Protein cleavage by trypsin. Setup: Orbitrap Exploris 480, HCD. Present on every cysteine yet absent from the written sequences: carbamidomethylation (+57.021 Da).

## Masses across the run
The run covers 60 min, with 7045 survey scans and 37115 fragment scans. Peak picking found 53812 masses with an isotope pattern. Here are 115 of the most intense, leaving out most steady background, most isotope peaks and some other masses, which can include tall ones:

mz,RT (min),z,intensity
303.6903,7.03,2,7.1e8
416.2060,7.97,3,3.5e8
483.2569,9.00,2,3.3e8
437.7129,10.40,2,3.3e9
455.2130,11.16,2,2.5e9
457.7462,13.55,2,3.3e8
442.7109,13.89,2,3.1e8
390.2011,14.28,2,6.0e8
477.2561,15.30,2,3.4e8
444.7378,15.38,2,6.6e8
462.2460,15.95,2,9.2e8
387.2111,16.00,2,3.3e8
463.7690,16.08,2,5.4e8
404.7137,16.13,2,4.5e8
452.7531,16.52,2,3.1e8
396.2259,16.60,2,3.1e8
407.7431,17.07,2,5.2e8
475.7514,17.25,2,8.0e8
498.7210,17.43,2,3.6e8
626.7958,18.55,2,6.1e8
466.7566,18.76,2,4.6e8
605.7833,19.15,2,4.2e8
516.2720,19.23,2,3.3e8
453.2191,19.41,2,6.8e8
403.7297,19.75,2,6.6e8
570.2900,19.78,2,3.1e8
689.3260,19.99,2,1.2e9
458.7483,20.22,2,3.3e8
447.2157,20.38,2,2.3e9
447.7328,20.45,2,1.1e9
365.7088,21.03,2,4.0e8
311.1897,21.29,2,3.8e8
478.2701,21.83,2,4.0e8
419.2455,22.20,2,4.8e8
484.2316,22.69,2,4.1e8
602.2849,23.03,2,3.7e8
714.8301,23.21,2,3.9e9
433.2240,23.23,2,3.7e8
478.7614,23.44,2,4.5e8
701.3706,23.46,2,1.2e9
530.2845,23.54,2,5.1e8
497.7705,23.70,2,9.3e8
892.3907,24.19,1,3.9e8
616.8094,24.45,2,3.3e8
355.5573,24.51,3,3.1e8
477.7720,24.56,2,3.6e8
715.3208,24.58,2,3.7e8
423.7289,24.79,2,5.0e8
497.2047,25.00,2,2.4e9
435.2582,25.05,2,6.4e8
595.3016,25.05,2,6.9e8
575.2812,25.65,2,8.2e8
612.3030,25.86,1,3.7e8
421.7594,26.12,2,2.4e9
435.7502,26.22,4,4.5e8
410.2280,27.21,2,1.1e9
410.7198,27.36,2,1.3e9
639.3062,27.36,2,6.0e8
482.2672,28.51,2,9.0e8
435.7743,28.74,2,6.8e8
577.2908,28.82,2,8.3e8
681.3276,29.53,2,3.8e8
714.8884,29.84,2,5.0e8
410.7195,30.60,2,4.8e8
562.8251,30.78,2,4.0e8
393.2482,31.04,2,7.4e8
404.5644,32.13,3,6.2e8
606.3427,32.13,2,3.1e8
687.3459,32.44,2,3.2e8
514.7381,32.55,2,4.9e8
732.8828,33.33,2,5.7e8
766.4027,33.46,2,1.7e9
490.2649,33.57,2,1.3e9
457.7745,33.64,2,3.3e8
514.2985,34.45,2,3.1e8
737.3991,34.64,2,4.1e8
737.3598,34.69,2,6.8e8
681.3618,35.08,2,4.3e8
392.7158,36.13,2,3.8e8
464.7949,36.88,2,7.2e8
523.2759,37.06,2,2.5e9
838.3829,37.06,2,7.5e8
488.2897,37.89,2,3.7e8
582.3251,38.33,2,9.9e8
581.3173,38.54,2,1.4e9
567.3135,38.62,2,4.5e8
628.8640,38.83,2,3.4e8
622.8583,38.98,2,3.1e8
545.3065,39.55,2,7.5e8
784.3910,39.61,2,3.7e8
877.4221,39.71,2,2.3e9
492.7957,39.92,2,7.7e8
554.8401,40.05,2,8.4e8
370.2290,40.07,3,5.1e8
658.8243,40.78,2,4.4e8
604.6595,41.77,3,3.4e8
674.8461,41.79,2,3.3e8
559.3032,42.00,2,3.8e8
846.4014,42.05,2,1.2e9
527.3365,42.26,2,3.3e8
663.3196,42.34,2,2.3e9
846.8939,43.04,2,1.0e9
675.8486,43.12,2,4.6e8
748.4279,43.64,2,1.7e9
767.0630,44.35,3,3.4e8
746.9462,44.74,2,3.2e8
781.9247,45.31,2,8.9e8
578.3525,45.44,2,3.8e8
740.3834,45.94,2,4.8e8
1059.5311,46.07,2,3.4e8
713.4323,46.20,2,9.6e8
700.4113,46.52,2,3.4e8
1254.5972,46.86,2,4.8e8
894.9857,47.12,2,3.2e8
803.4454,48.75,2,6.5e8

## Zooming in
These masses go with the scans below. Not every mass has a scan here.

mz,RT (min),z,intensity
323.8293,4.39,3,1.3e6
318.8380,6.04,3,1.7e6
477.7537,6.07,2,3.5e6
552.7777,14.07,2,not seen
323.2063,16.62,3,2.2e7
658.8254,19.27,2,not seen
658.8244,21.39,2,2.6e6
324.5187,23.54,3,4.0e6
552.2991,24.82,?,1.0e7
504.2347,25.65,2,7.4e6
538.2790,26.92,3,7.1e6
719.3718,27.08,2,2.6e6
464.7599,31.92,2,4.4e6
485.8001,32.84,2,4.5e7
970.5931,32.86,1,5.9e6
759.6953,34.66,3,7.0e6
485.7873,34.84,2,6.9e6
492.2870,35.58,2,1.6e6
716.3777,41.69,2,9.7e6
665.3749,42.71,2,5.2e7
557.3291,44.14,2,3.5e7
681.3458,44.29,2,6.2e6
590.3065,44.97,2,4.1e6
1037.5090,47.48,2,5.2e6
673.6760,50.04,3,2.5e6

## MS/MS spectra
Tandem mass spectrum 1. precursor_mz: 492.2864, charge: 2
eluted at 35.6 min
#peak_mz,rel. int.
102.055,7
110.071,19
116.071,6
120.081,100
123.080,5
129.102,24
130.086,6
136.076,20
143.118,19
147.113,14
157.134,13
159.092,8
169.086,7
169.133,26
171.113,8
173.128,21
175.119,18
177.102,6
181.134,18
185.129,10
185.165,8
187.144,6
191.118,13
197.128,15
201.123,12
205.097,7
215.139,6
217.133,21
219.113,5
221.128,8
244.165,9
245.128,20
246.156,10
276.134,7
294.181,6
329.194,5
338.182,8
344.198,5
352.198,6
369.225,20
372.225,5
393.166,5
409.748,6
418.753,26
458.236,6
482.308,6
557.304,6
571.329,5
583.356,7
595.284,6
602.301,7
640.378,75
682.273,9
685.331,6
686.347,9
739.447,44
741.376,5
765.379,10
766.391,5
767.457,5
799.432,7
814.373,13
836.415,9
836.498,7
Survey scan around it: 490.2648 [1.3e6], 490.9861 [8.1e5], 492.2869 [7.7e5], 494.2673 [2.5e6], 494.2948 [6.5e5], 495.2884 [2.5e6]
Likeliest peptide: FPVGTIPPR
Estimated confidence: 99%
Marked peaks: 120.081: F immonium, 640.378: y6, 739.447: y7, 169.133: internal PV-CO, 418.753: y8²⁺, 217.133: a2, 369.225: y3, 245.128: b2, 175.119: y1, 197.128: internal PV, 836.498: y8, 583.356: y5, 409.748: y8-H2O²⁺, 187.144: internal TI-CO, 352.198: y3-NH3, 215.139: internal TI, 482.308: y4, 344.198: b3

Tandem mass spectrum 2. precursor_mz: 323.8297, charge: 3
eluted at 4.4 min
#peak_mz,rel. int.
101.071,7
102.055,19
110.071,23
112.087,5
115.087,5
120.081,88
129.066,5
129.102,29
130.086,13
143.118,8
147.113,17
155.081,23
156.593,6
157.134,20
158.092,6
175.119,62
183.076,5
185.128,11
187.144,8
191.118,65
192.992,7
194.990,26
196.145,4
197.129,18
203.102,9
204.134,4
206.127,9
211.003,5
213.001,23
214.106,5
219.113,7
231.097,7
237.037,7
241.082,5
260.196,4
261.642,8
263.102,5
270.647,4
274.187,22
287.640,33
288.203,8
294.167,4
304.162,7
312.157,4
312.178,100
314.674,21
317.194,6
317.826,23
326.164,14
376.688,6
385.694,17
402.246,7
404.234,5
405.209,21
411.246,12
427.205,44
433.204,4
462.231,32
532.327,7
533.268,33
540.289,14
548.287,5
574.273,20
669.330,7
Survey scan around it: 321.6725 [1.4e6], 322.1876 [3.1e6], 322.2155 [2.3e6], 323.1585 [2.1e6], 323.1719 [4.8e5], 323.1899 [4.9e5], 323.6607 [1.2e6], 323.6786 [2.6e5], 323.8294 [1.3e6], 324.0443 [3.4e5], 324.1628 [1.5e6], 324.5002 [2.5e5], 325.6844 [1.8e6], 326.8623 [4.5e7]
Likeliest peptide: QATELHDR
Estimated confidence: 50%
Other possibilities: QATEEHVR, probability 35%
Different peptides fit this precursor.
Marked peaks for the first candidate: 175.119: y1, 427.205: y3, 317.826: parent-H2O³⁺, 110.071: H immonium, 102.055: E immonium, 385.694: y6²⁺, 326.164: y5-H2O²⁺, 540.289: y4, 261.642: y4-H2O²⁺, 669.330: y5, 101.071: a1, 158.092: y1-NH3, 376.688: y6-H2O²⁺, 214.106: y3²⁺, 112.087: R-NH3 immonium, 183.076: b2-NH3, 270.647: y4²⁺

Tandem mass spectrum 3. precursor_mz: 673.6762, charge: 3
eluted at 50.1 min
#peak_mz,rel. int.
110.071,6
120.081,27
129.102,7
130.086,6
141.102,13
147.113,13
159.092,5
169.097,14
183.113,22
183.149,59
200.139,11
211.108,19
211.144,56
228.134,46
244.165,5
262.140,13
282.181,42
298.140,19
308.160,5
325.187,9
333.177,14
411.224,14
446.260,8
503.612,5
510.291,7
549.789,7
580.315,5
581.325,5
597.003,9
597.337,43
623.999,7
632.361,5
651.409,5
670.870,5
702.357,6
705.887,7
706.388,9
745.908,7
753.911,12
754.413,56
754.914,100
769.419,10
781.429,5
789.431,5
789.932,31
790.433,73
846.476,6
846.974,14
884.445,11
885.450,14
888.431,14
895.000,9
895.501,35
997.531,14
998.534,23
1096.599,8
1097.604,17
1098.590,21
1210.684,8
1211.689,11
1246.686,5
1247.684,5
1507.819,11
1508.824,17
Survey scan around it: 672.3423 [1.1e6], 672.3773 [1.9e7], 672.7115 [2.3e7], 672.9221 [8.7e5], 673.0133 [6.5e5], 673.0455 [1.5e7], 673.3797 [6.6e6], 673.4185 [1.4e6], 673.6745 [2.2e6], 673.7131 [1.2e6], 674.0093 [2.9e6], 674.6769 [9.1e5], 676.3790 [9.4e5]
Likeliest peptide: QAQDLAFFPIWSYAHPK
Estimated confidence: 90%
Marked peaks: 120.081: F immonium, 888.431: y7, 147.113: y1, 129.102: y1-H2O, 549.789: y9²⁺, 702.357: y6, 110.071: H immonium, 130.086: y1-NH3, 159.092: W immonium, 244.165: y2
Further peaks fit a co-eluting peptide: INPLAPAELVIDHSVIADK [z=3] - 228.134: b2, 262.140: y2, 325.187: b3, 333.177: y3, 446.260: y4, 632.361: y6, 769.419: y7, 884.445: y8, 997.531: y9, 1096.599: y10

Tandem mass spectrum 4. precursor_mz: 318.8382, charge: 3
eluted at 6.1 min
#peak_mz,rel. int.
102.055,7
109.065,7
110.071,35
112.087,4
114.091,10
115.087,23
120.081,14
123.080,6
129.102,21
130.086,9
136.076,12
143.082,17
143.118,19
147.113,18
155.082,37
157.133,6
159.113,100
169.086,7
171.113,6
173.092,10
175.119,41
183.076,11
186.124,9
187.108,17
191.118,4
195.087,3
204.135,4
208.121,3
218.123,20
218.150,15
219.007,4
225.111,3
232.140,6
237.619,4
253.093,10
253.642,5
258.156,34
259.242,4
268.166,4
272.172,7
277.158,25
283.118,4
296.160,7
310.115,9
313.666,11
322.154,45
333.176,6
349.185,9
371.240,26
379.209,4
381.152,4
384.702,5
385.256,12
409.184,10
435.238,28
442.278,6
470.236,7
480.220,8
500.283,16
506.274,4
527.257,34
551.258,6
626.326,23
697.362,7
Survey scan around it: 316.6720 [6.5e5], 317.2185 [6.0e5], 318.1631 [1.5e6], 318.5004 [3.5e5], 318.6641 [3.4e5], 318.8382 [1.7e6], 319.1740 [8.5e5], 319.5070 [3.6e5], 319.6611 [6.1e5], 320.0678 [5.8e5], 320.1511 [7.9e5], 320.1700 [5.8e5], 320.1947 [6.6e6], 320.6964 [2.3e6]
Likeliest peptide: SVAAVGHDAK
Estimated confidence: 99%
Marked peaks: 159.113: a2, 110.071: H immonium, 527.257: y5, 626.326: y6, 129.102: y1-H2O, 147.113: y1, 187.108: b2, 218.150: y2, 313.666: y6²⁺, 409.184: internal VGHD, 130.086: y1-NH3, 310.115: internal GHD, 349.185: y7²⁺, 697.362: y7, 470.236: y4, 333.176: y3, 384.702: y8²⁺, 381.152: internal GHDA

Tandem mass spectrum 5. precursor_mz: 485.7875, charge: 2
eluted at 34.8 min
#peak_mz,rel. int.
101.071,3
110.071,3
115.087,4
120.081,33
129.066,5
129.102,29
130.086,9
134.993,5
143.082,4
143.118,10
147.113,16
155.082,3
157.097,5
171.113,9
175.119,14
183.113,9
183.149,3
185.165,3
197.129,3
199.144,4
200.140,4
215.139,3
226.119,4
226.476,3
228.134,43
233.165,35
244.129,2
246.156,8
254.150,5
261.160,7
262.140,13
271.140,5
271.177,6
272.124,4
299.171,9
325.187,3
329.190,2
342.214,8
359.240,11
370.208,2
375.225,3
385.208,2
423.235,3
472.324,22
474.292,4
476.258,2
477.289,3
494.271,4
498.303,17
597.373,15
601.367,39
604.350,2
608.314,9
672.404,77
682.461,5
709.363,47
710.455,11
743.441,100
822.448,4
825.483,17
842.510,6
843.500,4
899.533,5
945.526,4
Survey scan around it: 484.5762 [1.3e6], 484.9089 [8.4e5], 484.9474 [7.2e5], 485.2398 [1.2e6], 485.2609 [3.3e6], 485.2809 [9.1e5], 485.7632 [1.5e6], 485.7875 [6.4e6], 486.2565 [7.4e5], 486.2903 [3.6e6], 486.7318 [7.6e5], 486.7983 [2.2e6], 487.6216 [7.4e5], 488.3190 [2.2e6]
Likeliest peptide: AGVAAEILAR
Estimated confidence: 99%
Marked peaks: 743.441: y7, 672.404: y6, 228.134: b3, 601.367: y5, 129.102: internal GV-CO, 472.324: y4, 825.483: y8-NH3, 175.119: y1, 359.240: y3, 143.118: internal VA-CO, 299.171: b4, 171.113: internal VA, 246.156: y2, 342.214: y3-NH3, 271.177: a4, 842.510: y8, 129.066: b2, 899.533: y9, 157.097: internal GV, 115.087: internal AA-CO, 143.082: internal AA, 272.124: internal AAE, 200.140: a3, 101.071: a2, 385.208: internal AAEI, 370.208: b5

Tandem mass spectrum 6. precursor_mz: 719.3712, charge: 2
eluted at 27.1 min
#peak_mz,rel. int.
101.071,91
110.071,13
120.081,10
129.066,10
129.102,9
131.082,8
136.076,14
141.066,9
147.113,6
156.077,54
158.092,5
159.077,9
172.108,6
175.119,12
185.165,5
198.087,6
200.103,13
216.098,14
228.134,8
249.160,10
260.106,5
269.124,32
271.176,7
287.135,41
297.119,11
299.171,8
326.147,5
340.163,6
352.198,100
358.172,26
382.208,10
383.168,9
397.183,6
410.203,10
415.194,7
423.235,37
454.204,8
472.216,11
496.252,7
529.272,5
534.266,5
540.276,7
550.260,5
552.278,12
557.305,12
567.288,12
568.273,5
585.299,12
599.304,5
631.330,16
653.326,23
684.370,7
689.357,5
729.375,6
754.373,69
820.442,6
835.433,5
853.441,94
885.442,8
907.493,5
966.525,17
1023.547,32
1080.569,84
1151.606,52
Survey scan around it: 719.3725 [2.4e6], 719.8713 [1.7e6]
Likeliest peptide: ASQAGGIVTTEAPVH
Estimated confidence: 99%
Marked peaks: 352.198: y3, 853.441: y8, 101.071: Q immonium, 1080.569: y11, 754.373: y7, 156.077: y1, 1151.606: y12, 287.135: b3, 423.235: y4, 1023.547: y10, 269.124: b3-H2O, 358.172: b4, 653.326: y6, 966.525: y9, 631.330: y13-H2O²⁺, 216.098: internal SQ, 110.071: H immonium, 200.103: internal QA, 585.299: b7, 552.278: y5, 557.305: a7, 567.288: b7-H2O, 472.216: b6, 129.066: internal AG, 159.077: b2, 141.066: b2-H2O, 299.171: internal AGGI, 131.082: a2, 454.204: b6-H2O, 228.134: internal GGI, 415.194: b5, 684.370: b8, 397.183: b5-H2O, 340.163: b4-H2O, 198.087: internal SQ-H2O, 172.108: internal QA-CO, 835.433: y8-H2O, 568.273: b7-NH3, 534.266: y5-H2O

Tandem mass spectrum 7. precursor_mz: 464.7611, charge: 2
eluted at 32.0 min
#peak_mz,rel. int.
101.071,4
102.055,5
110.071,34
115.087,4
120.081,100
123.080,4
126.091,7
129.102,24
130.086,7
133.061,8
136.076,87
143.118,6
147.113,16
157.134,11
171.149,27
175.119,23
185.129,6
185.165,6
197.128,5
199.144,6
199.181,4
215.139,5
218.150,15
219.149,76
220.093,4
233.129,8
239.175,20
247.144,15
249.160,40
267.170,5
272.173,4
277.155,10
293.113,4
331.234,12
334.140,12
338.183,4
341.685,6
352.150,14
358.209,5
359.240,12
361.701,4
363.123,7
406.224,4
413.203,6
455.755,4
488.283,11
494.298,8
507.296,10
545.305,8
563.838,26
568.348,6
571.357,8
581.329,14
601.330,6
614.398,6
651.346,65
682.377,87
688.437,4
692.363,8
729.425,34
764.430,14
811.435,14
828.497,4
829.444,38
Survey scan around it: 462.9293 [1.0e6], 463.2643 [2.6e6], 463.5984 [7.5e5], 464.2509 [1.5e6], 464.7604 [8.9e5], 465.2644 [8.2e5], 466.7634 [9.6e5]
Likeliest peptide: VFTSYLAK
Estimated confidence: 99%
Marked peaks: 120.081: F immonium, 136.076: Y immonium, 682.377: y6, 219.149: a2, 249.160: internal YL-CO, 829.444: y7, 129.102: y1-H2O, 147.113: y1, 247.144: b2, 218.150: y2, 581.329: y5, 811.435: y7-H2O, 352.150: internal TSY, 334.140: internal TSY-H2O, 331.234: y3, 157.134: internal LA-CO, 277.155: internal YL, 494.298: y4, 130.086: y1-NH3, 185.129: internal LA, 455.755: parent-H2O²⁺, 406.224: y7-H2O²⁺

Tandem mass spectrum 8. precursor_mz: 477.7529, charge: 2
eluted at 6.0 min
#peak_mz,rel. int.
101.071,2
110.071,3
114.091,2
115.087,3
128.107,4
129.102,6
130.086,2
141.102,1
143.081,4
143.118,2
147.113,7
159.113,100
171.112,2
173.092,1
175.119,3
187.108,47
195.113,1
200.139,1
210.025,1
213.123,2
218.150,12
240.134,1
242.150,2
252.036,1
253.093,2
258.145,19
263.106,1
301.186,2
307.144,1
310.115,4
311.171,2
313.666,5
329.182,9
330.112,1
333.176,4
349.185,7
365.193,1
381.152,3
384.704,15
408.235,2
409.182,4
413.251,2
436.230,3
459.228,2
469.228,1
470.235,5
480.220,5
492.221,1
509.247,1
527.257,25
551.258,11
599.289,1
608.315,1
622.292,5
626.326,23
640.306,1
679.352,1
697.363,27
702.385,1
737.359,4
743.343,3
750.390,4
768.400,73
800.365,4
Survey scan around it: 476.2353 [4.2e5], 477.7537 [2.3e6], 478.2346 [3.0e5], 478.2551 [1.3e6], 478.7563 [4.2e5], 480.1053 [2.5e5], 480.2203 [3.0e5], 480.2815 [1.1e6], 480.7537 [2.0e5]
Same neutral mass as scan 4, in a different charge state and at about the same time. Shared peaks include scan 4's y3, y4, y5, y6, y6²⁺, y7, y7²⁺ and y8²⁺.
Likeliest peptide: SVAAVGHDAK
Estimated confidence: 99%
Marked peaks: 159.113: a2, 768.400: y8, 187.108: b2, 697.363: y7, 527.257: y5, 626.326: y6, 258.145: b3, 384.704: y8²⁺, 218.150: y2, 329.182: b4, 349.185: y7²⁺, 147.113: y1, 129.102: y1-H2O, 470.235: y4, 313.666: y6²⁺, 310.115: internal GHD, 143.081: internal AA, 737.359: b8, 333.176: y3, 409.182: internal VGHD, 750.390: y8-H2O, 110.071: H immonium, 115.087: internal AA-CO, 381.152: internal GHDA, 130.086: y1-NH3, 311.171: b4-H2O, 143.118: internal VA-CO, 242.150: internal VAA, 253.093: internal HD, 301.186: a4, 171.112: internal VA, 608.315: y6-H2O, 365.193: internal AVGH, 509.247: y5-H2O, 679.352: y7-H2O, 200.139: y2-H2O, 240.134: b3-H2O

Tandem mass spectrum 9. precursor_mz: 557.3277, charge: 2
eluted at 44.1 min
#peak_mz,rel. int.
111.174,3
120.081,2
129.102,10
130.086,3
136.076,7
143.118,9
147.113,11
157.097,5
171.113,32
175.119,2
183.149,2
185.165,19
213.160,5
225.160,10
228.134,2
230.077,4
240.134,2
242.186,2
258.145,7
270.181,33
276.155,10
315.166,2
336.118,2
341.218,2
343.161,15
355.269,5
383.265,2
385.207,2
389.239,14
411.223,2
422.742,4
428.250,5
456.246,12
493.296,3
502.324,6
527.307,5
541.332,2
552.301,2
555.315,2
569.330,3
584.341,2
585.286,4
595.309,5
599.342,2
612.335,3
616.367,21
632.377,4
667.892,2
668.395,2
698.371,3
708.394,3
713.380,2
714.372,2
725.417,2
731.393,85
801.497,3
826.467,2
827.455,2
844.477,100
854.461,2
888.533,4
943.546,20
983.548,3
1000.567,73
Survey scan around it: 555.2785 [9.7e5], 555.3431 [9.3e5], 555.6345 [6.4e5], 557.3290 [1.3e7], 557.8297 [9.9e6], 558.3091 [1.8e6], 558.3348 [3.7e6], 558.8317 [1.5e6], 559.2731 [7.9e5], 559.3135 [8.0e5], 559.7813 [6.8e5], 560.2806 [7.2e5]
Likeliest peptide: LGVIDNLLEK
Estimated confidence: 99%
Marked peaks: 844.477: y7, 731.393: y6, 1000.567: y9, 270.181: b3, 171.113: b2, 616.367: y5, 943.546: y8, 185.165: internal VI-CO, 343.161: internal IDN, 389.239: y3, 456.246: internal IDNL, 147.113: y1, 129.102: y1-H2O, 276.155: y2, 143.118: a2, 258.145: y2-H2O, 502.324: y4, 595.309: b6-NH3, 213.160: internal VI, 355.269: a4, 157.097: internal GV, 230.077: internal DN, 422.742: y7²⁺, 612.335: b6, 130.086: y1-NH3, 708.394: b7-NH3, 983.548: y9-NH3, 714.372: y6-NH3, 826.467: y7-H2O, 341.218: internal NLL, 713.380: y6-H2O, 827.455: y7-NH3, 228.134: internal NL, 725.417: b7, 385.207: internal GVID, 242.186: a3, 584.341: a6, 599.342: y5-NH3, 383.265: b4

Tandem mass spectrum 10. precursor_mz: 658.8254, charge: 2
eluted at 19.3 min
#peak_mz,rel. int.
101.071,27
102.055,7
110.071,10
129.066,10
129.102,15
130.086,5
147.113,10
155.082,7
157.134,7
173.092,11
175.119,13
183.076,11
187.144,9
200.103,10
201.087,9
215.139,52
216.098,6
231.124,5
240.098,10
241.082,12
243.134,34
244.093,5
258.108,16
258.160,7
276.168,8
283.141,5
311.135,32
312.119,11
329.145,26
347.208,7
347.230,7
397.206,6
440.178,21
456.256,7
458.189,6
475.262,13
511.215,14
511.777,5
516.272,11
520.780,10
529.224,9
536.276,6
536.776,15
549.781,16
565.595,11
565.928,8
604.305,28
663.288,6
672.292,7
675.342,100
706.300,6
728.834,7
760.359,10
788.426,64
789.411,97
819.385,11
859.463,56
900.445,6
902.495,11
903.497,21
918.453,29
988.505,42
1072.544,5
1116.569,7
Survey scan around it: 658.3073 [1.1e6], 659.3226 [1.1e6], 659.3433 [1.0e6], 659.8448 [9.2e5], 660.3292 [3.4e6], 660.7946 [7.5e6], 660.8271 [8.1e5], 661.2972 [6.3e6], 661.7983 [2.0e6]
Likeliest peptide: Q(deam)AQEAIAEQATR
Estimated confidence: 98%
Marked peaks: 675.342: y6, 788.426: y7, 859.463: y8, 988.505: y9, 311.135: b3-H2O, 604.305: y5, 101.071: Q immonium, 329.145: b3, 440.178: b4-H2O, 549.781: y10-H2O²⁺, 258.108: internal QE, 511.215: b5-H2O, 475.262: y4, 175.119: y1, 183.076: b2-H2O, 312.119: b3-NH3, 173.092: a2, 240.098: internal QE-H2O, 200.103: internal AQ, 529.224: b5, 201.087: b2, 276.168: y2, 102.055: a1, 1116.569: y10, 458.189: b4

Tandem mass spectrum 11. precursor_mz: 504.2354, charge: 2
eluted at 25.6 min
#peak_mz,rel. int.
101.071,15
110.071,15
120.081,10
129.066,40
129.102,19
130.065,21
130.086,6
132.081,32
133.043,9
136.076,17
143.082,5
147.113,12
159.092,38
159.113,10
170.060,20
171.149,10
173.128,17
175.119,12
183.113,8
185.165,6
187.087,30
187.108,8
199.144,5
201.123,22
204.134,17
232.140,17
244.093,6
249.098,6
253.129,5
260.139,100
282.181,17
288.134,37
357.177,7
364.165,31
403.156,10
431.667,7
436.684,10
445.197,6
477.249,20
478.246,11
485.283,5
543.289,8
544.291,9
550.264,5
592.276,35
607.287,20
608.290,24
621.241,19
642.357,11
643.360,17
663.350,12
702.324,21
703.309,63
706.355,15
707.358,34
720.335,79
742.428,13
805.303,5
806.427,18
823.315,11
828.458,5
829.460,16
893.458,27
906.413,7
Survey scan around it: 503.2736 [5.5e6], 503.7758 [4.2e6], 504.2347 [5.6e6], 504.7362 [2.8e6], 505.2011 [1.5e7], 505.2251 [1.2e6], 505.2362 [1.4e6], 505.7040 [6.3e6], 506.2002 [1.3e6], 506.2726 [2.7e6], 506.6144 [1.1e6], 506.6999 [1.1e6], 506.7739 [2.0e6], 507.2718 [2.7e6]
Likeliest peptide: TWQDLCGK
Estimated confidence: 99%
Marked peaks: 260.139: a2, 720.335: y6, 703.309: y6-NH3, 159.092: W immonium, 288.134: b2, 592.276: y5, 364.165: y3, 702.324: y6-H2O, 477.249: y4, 129.102: y1-H2O, 204.134: y2, 101.071: Q immonium, 147.113: y1, 133.043: C(cam) immonium, 187.108: y2-NH3, 357.177: internal QDL, 906.413: y7, 130.086: y1-NH3, 445.197: y7-NH3²⁺, 244.093: internal QD

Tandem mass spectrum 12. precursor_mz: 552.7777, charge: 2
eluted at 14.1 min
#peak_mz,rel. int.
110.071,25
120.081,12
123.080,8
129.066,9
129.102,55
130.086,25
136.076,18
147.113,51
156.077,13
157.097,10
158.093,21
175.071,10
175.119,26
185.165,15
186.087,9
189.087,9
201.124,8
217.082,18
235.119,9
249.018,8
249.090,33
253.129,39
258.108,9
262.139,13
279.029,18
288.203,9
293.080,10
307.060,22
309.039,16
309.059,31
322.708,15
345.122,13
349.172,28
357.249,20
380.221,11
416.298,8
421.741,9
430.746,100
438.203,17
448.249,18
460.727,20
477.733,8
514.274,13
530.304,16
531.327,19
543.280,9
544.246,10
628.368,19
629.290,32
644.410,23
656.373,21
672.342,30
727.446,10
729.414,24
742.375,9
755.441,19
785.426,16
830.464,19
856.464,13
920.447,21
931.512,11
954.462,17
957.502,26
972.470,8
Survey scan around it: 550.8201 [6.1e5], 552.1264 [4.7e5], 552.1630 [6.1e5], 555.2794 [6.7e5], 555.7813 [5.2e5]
Likeliest peptide: M(ox)TALGTPANGR
Estimated confidence: 90%
Marked peaks: 249.090: b2, 672.342: y7, 175.119: y1, 158.093: y1-NH3, 785.426: y8, 514.274: y5, 856.464: y9
Further peaks fit a co-eluting peptide: TREGLVVSDK [z=2] - 147.113: y1, 262.139: y2, 349.172: y3, 656.373: b6, 755.441: b7, 957.502: b9

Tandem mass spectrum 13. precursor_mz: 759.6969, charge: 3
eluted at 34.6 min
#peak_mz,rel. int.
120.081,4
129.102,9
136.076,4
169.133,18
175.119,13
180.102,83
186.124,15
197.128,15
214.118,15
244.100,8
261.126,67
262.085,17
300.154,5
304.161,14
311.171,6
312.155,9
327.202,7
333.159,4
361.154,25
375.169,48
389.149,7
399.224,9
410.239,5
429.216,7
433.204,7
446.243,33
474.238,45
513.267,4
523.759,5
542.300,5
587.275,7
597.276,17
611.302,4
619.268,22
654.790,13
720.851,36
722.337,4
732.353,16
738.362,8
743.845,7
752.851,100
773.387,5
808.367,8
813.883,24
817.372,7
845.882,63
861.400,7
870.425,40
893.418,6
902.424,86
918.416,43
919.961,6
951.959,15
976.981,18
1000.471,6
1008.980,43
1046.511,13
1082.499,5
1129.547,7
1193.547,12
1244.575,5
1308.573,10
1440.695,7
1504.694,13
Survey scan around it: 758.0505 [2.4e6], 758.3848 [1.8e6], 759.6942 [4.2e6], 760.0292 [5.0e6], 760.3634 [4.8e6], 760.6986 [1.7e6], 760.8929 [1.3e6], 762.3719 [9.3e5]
Likeliest peptide: IM(ox)NVLGEPVDM(ox)KGEIGEEER
Estimated confidence: 99%
Marked peaks: 752.851: y13²⁺, 902.424: y16²⁺, 261.126: b2, 845.882: y15²⁺, 375.169: b3, 474.238: b4, 918.416: y8, 1008.980: y18²⁺, 870.425: y16-CH4SO²⁺, 720.851: y13-CH4SO²⁺, 446.243: a4, 361.154: internal M(ox)NV, 813.883: y15-CH4SO²⁺, 619.268: y5, 976.981: y18-CH4SO²⁺, 597.276: y10²⁺, 262.085: internal M(ox)N, 732.353: y6, 951.959: y17²⁺, 197.128: b2-CH4SO, 214.118: internal NV, 186.124: internal KG, 304.161: y2, 1046.511: y9, 654.790: y11²⁺, 175.119: y1, 1504.694: y13, 1193.547: y10, 1308.573: y11, 312.155: internal PVD, 399.224: internal VLGE, 738.362: parent-CH4SO³⁺, 808.367: y14-H2O²⁺, 327.202: internal NVL, 433.204: y3, 743.845: y13-H2O²⁺, 1440.695: y13-CH4SO, 817.372: y14²⁺, 861.400: y7, 1129.547: y10-CH4SO, 893.418: y16-H2O²⁺, 919.961: y17-CH4SO²⁺, 311.171: b3-CH4SO, 1000.471: y18-NH3²⁺, 1244.575: y11-CH4SO, 523.759: y9²⁺, 1082.499: y19²⁺, 410.239: b4-CH4SO, 773.387: b7, 300.154: internal LGE, 333.159: internal M(ox)KG

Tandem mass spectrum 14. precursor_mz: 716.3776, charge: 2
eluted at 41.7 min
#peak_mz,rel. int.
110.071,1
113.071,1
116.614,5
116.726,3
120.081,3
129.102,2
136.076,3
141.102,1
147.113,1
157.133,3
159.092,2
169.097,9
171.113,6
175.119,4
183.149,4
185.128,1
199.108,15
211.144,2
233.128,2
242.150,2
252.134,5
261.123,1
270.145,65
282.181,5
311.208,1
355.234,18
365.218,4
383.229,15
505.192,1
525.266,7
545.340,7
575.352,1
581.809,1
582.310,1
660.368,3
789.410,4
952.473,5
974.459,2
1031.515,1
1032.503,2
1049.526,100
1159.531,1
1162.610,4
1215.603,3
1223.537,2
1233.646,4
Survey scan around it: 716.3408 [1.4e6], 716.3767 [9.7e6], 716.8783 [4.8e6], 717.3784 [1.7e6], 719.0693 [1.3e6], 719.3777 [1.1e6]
Likeliest peptide: TPAIPYEDLSVAR
Estimated confidence: 99%
Marked peaks: 1049.526: y9, 270.145: b3, 355.234: a4, 199.108: b2, 383.229: b4, 169.097: internal PA, 525.266: y9²⁺, 545.340: y5, 171.113: a2, 282.181: internal PAI, 252.134: b3-H2O, 952.473: y8, 183.149: internal IP-CO, 1233.646: y11, 1162.610: y10, 365.218: b4-H2O, 789.410: y7, 175.119: y1, 136.076: Y immonium, 660.368: y6, 157.133: internal AI-CO, 233.128: internal PY-CO, 1032.503: y9-NH3, 211.144: internal IP, 242.150: a3, 261.123: internal PY, 141.102: internal PA-CO, 1031.515: y9-H2O, 505.192: internal PYED, 185.128: internal AI, 582.310: y10²⁺ isotope, 581.809: y10²⁺

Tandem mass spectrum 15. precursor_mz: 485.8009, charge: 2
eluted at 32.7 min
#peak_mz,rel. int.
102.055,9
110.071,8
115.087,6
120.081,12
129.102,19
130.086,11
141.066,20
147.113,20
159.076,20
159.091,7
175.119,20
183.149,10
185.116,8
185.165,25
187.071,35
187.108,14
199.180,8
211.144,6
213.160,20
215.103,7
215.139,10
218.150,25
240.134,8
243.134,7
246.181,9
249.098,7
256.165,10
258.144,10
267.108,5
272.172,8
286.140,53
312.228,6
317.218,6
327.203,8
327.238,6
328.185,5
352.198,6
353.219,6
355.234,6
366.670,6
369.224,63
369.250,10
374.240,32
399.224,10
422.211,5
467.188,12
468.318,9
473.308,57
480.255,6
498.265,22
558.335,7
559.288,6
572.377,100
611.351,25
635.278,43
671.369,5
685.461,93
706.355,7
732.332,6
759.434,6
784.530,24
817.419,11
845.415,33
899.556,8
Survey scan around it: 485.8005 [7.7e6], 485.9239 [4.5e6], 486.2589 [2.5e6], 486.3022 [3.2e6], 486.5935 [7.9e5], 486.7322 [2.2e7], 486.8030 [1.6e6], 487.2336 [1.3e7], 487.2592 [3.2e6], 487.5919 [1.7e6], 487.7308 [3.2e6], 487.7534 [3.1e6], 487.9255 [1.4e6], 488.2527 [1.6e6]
Likeliest peptide: ADVLVVGVAK
Estimated confidence: 99%
Marked peaks: 572.377: y6, 685.461: y7, 473.308: y5, 286.140: b3, 187.071: b2, 374.240: y4, 185.165: internal VL-CO, 218.150: y2, 784.530: y8, 213.160: internal VL, 159.076: a2, 147.113: y1, 129.102: y1-H2O, 187.108: internal DV-CO, 130.086: y1-NH3, 258.144: a3, 399.224: b4, 256.165: internal VVG, 369.250: internal LVVG, 327.203: internal VGVA, 899.556: y9, 215.103: internal DV, 317.218: y3, 355.234: internal VVGV, 312.228: internal VLV, 328.185: internal DVL

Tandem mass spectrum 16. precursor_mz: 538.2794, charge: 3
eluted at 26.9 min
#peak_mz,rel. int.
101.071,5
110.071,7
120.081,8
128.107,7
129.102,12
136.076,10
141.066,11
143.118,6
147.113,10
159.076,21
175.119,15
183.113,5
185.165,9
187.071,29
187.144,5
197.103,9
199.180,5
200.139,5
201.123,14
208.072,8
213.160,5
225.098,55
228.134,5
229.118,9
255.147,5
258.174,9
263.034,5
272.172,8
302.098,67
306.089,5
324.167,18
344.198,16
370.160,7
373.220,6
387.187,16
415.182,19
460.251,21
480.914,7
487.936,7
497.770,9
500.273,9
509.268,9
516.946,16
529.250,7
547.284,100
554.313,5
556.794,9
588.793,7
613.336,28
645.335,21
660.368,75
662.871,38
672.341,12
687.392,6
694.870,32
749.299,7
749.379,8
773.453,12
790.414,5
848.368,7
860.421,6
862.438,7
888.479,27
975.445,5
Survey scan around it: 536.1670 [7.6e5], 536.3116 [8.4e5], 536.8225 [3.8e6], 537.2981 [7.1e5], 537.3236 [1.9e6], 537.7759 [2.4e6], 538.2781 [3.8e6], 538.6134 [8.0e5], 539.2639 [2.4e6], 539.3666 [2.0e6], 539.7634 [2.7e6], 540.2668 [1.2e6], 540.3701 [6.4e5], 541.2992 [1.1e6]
Likeliest peptide: SHVINM(ox)LDGDALRR
Estimated confidence: 90%
Marked peaks: 225.098: b2, 662.871: y12-CH4SO²⁺, 694.870: y12²⁺, 613.336: y5-NH3, 645.335: y11²⁺, 324.167: b3, 344.198: y6²⁺, 516.946: parent-CH4SO³⁺, 175.119: y1, 197.103: a2, 556.794: y10-CH4SO²⁺, 258.174: y4²⁺, 509.268: y13³⁺, 588.793: y10²⁺, 110.071: H immonium, 862.438: b8-CH4SO, 687.392: y6
Further peaks fit a co-eluting peptide: GEDLLSSTPR [z=2] - 187.071: b2, 272.172: y2, 302.098: b3, 373.220: y3, 415.182: b4, 460.251: y4, 547.284: y5, 660.368: y6, 773.453: y7, 888.479: y8

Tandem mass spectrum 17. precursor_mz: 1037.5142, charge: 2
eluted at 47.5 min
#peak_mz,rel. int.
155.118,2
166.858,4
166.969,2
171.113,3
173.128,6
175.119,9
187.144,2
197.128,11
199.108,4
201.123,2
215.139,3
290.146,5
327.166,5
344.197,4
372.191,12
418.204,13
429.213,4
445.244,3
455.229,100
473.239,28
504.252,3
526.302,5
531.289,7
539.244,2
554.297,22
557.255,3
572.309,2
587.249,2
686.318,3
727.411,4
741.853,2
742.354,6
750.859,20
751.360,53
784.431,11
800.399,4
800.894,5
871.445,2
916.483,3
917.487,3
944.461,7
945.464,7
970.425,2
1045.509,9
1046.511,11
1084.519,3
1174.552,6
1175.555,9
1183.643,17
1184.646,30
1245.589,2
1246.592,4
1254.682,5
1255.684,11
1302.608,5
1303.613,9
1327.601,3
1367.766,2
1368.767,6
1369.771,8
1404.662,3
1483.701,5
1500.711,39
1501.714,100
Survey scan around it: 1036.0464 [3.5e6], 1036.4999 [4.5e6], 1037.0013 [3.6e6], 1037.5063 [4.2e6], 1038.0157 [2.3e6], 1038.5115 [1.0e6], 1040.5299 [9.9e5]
Likeliest peptide: unidentified
A peptide near this m/z would explain some peaks: TVAAM(ox)DVLAPGIGEIIGGSQR [z=2] - 175.119: y1, 201.123: b2, 504.252: y5, 916.483: y9, 1183.643: y12, 1254.682: y13, 1367.766: y14

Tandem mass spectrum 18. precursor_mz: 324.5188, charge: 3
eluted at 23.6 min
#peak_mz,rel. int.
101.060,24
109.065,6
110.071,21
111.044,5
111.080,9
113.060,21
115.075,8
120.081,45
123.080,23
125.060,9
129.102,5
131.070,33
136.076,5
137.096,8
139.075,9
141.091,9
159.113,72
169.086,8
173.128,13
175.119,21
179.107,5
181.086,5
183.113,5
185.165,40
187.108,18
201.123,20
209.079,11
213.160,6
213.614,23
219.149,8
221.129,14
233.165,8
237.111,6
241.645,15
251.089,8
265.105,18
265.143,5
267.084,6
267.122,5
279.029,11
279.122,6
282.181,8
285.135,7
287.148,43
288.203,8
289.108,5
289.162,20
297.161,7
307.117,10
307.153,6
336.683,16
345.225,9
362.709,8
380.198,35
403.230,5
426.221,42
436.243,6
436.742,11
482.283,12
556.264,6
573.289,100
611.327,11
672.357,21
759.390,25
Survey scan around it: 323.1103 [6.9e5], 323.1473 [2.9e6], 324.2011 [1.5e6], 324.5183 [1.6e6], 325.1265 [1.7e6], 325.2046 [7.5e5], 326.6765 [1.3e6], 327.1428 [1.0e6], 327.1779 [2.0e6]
Likeliest peptide: VLSVFHNR
Estimated confidence: 99%
Marked peaks: 573.289: y4, 159.113: internal SV-CO, 120.081: F immonium, 287.148: y4²⁺, 426.221: y3, 185.165: a2, 380.198: y6²⁺, 759.390: y6, 213.614: y3²⁺, 672.357: y5, 175.119: y1, 110.071: H immonium, 201.123: internal LS, 289.162: y2, 187.108: internal SV, 336.683: y5²⁺, 173.128: internal LS-CO, 436.742: y7²⁺, 282.181: b3-H2O, 285.135: internal FH, 213.160: b2, 556.264: y4-NH3, 183.113: internal LS-H2O

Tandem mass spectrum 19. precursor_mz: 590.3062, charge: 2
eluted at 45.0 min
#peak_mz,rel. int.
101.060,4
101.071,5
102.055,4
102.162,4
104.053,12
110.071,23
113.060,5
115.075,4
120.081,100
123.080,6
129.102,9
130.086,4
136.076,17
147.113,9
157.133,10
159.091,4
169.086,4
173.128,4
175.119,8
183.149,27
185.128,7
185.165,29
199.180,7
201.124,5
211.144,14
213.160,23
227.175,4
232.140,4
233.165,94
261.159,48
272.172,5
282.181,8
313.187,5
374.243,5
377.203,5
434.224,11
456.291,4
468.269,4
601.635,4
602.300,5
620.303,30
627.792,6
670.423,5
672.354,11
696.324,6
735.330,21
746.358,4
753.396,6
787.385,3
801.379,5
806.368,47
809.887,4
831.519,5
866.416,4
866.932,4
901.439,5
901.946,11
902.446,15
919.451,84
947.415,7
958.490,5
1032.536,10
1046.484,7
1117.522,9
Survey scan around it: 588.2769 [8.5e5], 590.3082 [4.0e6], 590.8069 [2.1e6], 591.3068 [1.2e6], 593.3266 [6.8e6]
Likeliest peptide: FLLADWGTEK
Estimated confidence: 99%
Marked peaks: 120.081: F immonium, 233.165: a2, 919.451: y8, 261.159: b2, 806.368: y7, 620.303: y5, 735.330: y6, 434.224: y4, 157.133: internal LA-CO, 1032.536: y9, 147.113: y1, 129.102: y1-H2O, 185.128: internal LA, 199.180: internal LL-CO, 377.203: y3, 901.439: y8-H2O, 374.243: b3, 159.091: W immonium, 130.086: y1-NH3, 227.175: internal LL, 102.055: E immonium

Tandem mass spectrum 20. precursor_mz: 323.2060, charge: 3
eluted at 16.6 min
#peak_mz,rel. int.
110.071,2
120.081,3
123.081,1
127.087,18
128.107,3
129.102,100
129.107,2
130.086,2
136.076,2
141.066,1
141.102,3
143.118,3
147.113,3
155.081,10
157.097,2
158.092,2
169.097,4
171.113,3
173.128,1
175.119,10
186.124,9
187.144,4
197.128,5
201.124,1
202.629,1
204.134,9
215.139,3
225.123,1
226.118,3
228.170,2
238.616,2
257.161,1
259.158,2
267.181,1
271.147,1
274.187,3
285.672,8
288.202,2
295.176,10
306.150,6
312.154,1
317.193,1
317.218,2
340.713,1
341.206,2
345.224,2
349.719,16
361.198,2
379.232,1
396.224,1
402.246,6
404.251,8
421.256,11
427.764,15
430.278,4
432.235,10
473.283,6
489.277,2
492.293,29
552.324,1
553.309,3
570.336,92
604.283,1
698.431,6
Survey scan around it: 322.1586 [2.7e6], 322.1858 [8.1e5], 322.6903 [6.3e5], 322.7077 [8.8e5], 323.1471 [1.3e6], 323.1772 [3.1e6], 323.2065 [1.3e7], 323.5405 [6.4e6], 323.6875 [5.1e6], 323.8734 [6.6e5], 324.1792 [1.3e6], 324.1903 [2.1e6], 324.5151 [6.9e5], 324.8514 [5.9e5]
Likeliest peptide: IGVKPAGGIR
Estimated confidence: 99%
Marked peaks: 570.336: y6, 349.719: y7²⁺, 427.764: y9²⁺, 175.119: y1, 285.672: y6²⁺, 402.246: y4, 473.283: y5, 698.431: y7, 171.113: b2, 143.118: a2, 226.118: internal PAG, 553.309: y6-NH3, 158.092: y1-NH3, 341.206: y7-NH3²⁺, 288.202: y2, 345.224: y3, 396.224: internal PAGGI

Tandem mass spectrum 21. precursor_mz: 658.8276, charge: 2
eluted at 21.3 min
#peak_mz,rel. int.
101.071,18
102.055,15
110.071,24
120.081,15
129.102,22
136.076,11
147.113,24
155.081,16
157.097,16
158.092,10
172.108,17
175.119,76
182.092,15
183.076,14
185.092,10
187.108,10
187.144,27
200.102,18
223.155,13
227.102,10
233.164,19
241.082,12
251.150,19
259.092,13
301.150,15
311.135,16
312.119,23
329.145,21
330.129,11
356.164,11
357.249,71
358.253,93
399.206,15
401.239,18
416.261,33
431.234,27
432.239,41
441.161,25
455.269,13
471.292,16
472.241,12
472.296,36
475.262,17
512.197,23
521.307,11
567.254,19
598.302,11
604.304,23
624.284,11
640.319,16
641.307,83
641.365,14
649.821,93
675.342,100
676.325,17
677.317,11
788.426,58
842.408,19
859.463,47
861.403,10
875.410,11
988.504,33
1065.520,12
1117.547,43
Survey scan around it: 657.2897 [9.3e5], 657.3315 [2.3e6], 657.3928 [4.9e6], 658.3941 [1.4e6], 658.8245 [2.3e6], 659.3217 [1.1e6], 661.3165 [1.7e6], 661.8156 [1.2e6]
Same precursor as scan 10, but 2 min later. A modification may sit on another residue here, which would move the fragments between the two sites. Shared peaks include scan 10's b3, y1, y4, y5, y6, y7, y8 and y9.
Likeliest peptide: QAQ(deam)EAIAEQATR
Estimated confidence: 99%
Marked peaks: 675.342: y6, 649.821: parent-H2O²⁺, 175.119: y1, 788.426: y7, 859.463: y8, 1117.547: y10, 988.504: y9, 441.161: b4-NH3, 604.304: y5, 512.197: b5-NH3, 312.119: b3-NH3, 329.145: b3, 101.071: a1, 200.102: b2, 475.262: y4, 172.108: a2, 311.135: b3-H2O, 301.150: a3, 182.092: b2-H2O, 102.055: E immonium, 183.076: b2-NH3, 259.092: internal Q(deam)E, 241.082: internal Q(deam)E-H2O, 330.129: internal AQ(deam)E, 158.092: y1-NH3

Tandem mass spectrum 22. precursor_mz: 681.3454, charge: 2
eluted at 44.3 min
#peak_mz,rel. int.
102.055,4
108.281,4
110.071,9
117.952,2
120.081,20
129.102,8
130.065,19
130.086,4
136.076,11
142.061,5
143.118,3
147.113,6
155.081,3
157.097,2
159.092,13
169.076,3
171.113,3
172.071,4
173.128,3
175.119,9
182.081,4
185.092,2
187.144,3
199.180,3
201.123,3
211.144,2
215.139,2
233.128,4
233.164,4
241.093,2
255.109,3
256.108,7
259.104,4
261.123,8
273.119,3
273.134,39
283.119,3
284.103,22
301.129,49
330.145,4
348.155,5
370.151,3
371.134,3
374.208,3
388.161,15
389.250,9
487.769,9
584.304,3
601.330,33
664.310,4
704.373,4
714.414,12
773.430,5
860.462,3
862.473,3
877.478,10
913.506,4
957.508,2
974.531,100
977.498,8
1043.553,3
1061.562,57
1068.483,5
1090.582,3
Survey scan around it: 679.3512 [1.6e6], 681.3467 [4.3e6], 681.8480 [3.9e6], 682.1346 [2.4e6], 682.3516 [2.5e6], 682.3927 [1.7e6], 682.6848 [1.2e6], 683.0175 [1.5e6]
Likeliest peptide: NWSPYLPDTLR
Estimated confidence: 99%
Marked peaks: 974.531: y8, 1061.562: y9, 301.129: b2, 273.134: a2, 601.330: y5, 284.103: b2-NH3, 388.161: b3, 159.092: W immonium, 714.414: y6, 136.076: Y immonium, 877.478: y7, 175.119: y1, 487.769: y8²⁺, 389.250: y3, 261.123: internal PY, 348.155: internal SPY, 233.128: internal PY-CO, 330.145: internal SPY-H2O, 584.304: y5-NH3, 374.208: internal PYL, 187.144: internal TL-CO, 283.119: b2-H2O, 370.151: b3-H2O, 1043.553: y9-H2O, 371.134: b3-NH3, 185.092: internal SP, 211.144: internal LP, 215.139: internal TL, 157.097: internal SP-CO, 957.508: y8-NH3

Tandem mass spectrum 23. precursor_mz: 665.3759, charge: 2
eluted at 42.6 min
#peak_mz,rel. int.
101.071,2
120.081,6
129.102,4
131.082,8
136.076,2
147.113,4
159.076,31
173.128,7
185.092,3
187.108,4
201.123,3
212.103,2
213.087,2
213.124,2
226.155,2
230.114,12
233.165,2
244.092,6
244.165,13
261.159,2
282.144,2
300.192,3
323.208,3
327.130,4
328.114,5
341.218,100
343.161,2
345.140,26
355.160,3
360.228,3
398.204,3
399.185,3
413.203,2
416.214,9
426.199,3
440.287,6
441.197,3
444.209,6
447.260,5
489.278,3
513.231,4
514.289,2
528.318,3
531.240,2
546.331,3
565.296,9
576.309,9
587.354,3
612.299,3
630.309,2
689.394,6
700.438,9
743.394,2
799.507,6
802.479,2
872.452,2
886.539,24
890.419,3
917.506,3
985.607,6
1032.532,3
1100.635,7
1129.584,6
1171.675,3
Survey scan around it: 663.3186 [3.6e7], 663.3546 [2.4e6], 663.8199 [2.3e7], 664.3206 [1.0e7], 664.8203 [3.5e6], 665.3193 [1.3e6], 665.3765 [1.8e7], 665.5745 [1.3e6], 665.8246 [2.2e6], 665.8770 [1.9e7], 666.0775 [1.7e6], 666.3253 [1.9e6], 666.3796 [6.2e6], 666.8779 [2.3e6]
Likeliest peptide: TGADVSVIFVPPK
Estimated confidence: 99%
Marked peaks: 341.218: y3, 159.076: b2, 345.140: b4, 886.539: y8, 244.165: y2, 230.114: b3, 700.438: y6, 416.214: a5, 131.082: a2, 1100.635: y10, 120.081: F immonium, 799.507: y7, 985.607: y9, 444.209: b5, 244.092: internal GAD, 440.287: y4, 447.260: internal SVIF, 129.102: y1-H2O, 147.113: y1, 513.231: b6-H2O, 327.130: b4-H2O, 187.108: internal VS, 300.192: internal SVI, 426.199: b5-H2O, 612.299: b7-H2O, 587.354: y5, 360.228: internal VIF, 323.208: y3-H2O, 1171.675: y11, 343.161: internal GADV, 261.159: internal IF, 226.155: y2-H2O, 233.165: internal IF-CO, 872.452: b9-H2O, 531.240: b6, 743.394: b8, 212.103: b3-H2O, 630.309: b7

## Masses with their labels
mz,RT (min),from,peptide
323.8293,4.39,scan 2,QATELHDR (uncertain)
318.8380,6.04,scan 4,SVAAVGHDAK
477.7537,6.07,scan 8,SVAAVGHDAK
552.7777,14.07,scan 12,M(ox)TALGTPANGR
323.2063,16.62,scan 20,IGVKPAGGIR
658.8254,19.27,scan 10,Q(deam)AQEAIAEQATR
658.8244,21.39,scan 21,QAQ(deam)EAIAEQATR
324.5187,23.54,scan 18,VLSVFHNR
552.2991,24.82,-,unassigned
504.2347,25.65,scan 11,TWQDLCGK
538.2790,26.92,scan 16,SHVINM(ox)LDGDALRR
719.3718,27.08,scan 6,ASQAGGIVTTEAPVH
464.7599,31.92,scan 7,VFTSYLAK
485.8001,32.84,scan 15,ADVLVVGVAK
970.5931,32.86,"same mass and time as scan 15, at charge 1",ADVLVVGVAK
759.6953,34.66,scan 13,IM(ox)NVLGEPVDM(ox)KGEIGEEER
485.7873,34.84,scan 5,AGVAAEILAR
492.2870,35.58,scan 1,FPVGTIPPR
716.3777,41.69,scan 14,TPAIPYEDLSVAR
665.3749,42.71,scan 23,TGADVSVIFVPPK
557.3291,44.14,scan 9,LGVIDNLLEK
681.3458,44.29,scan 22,NWSPYLPDTLR
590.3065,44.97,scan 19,FLLADWGTEK
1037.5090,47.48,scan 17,unassigned
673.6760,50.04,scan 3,QAQDLAFFPIWSYAHPK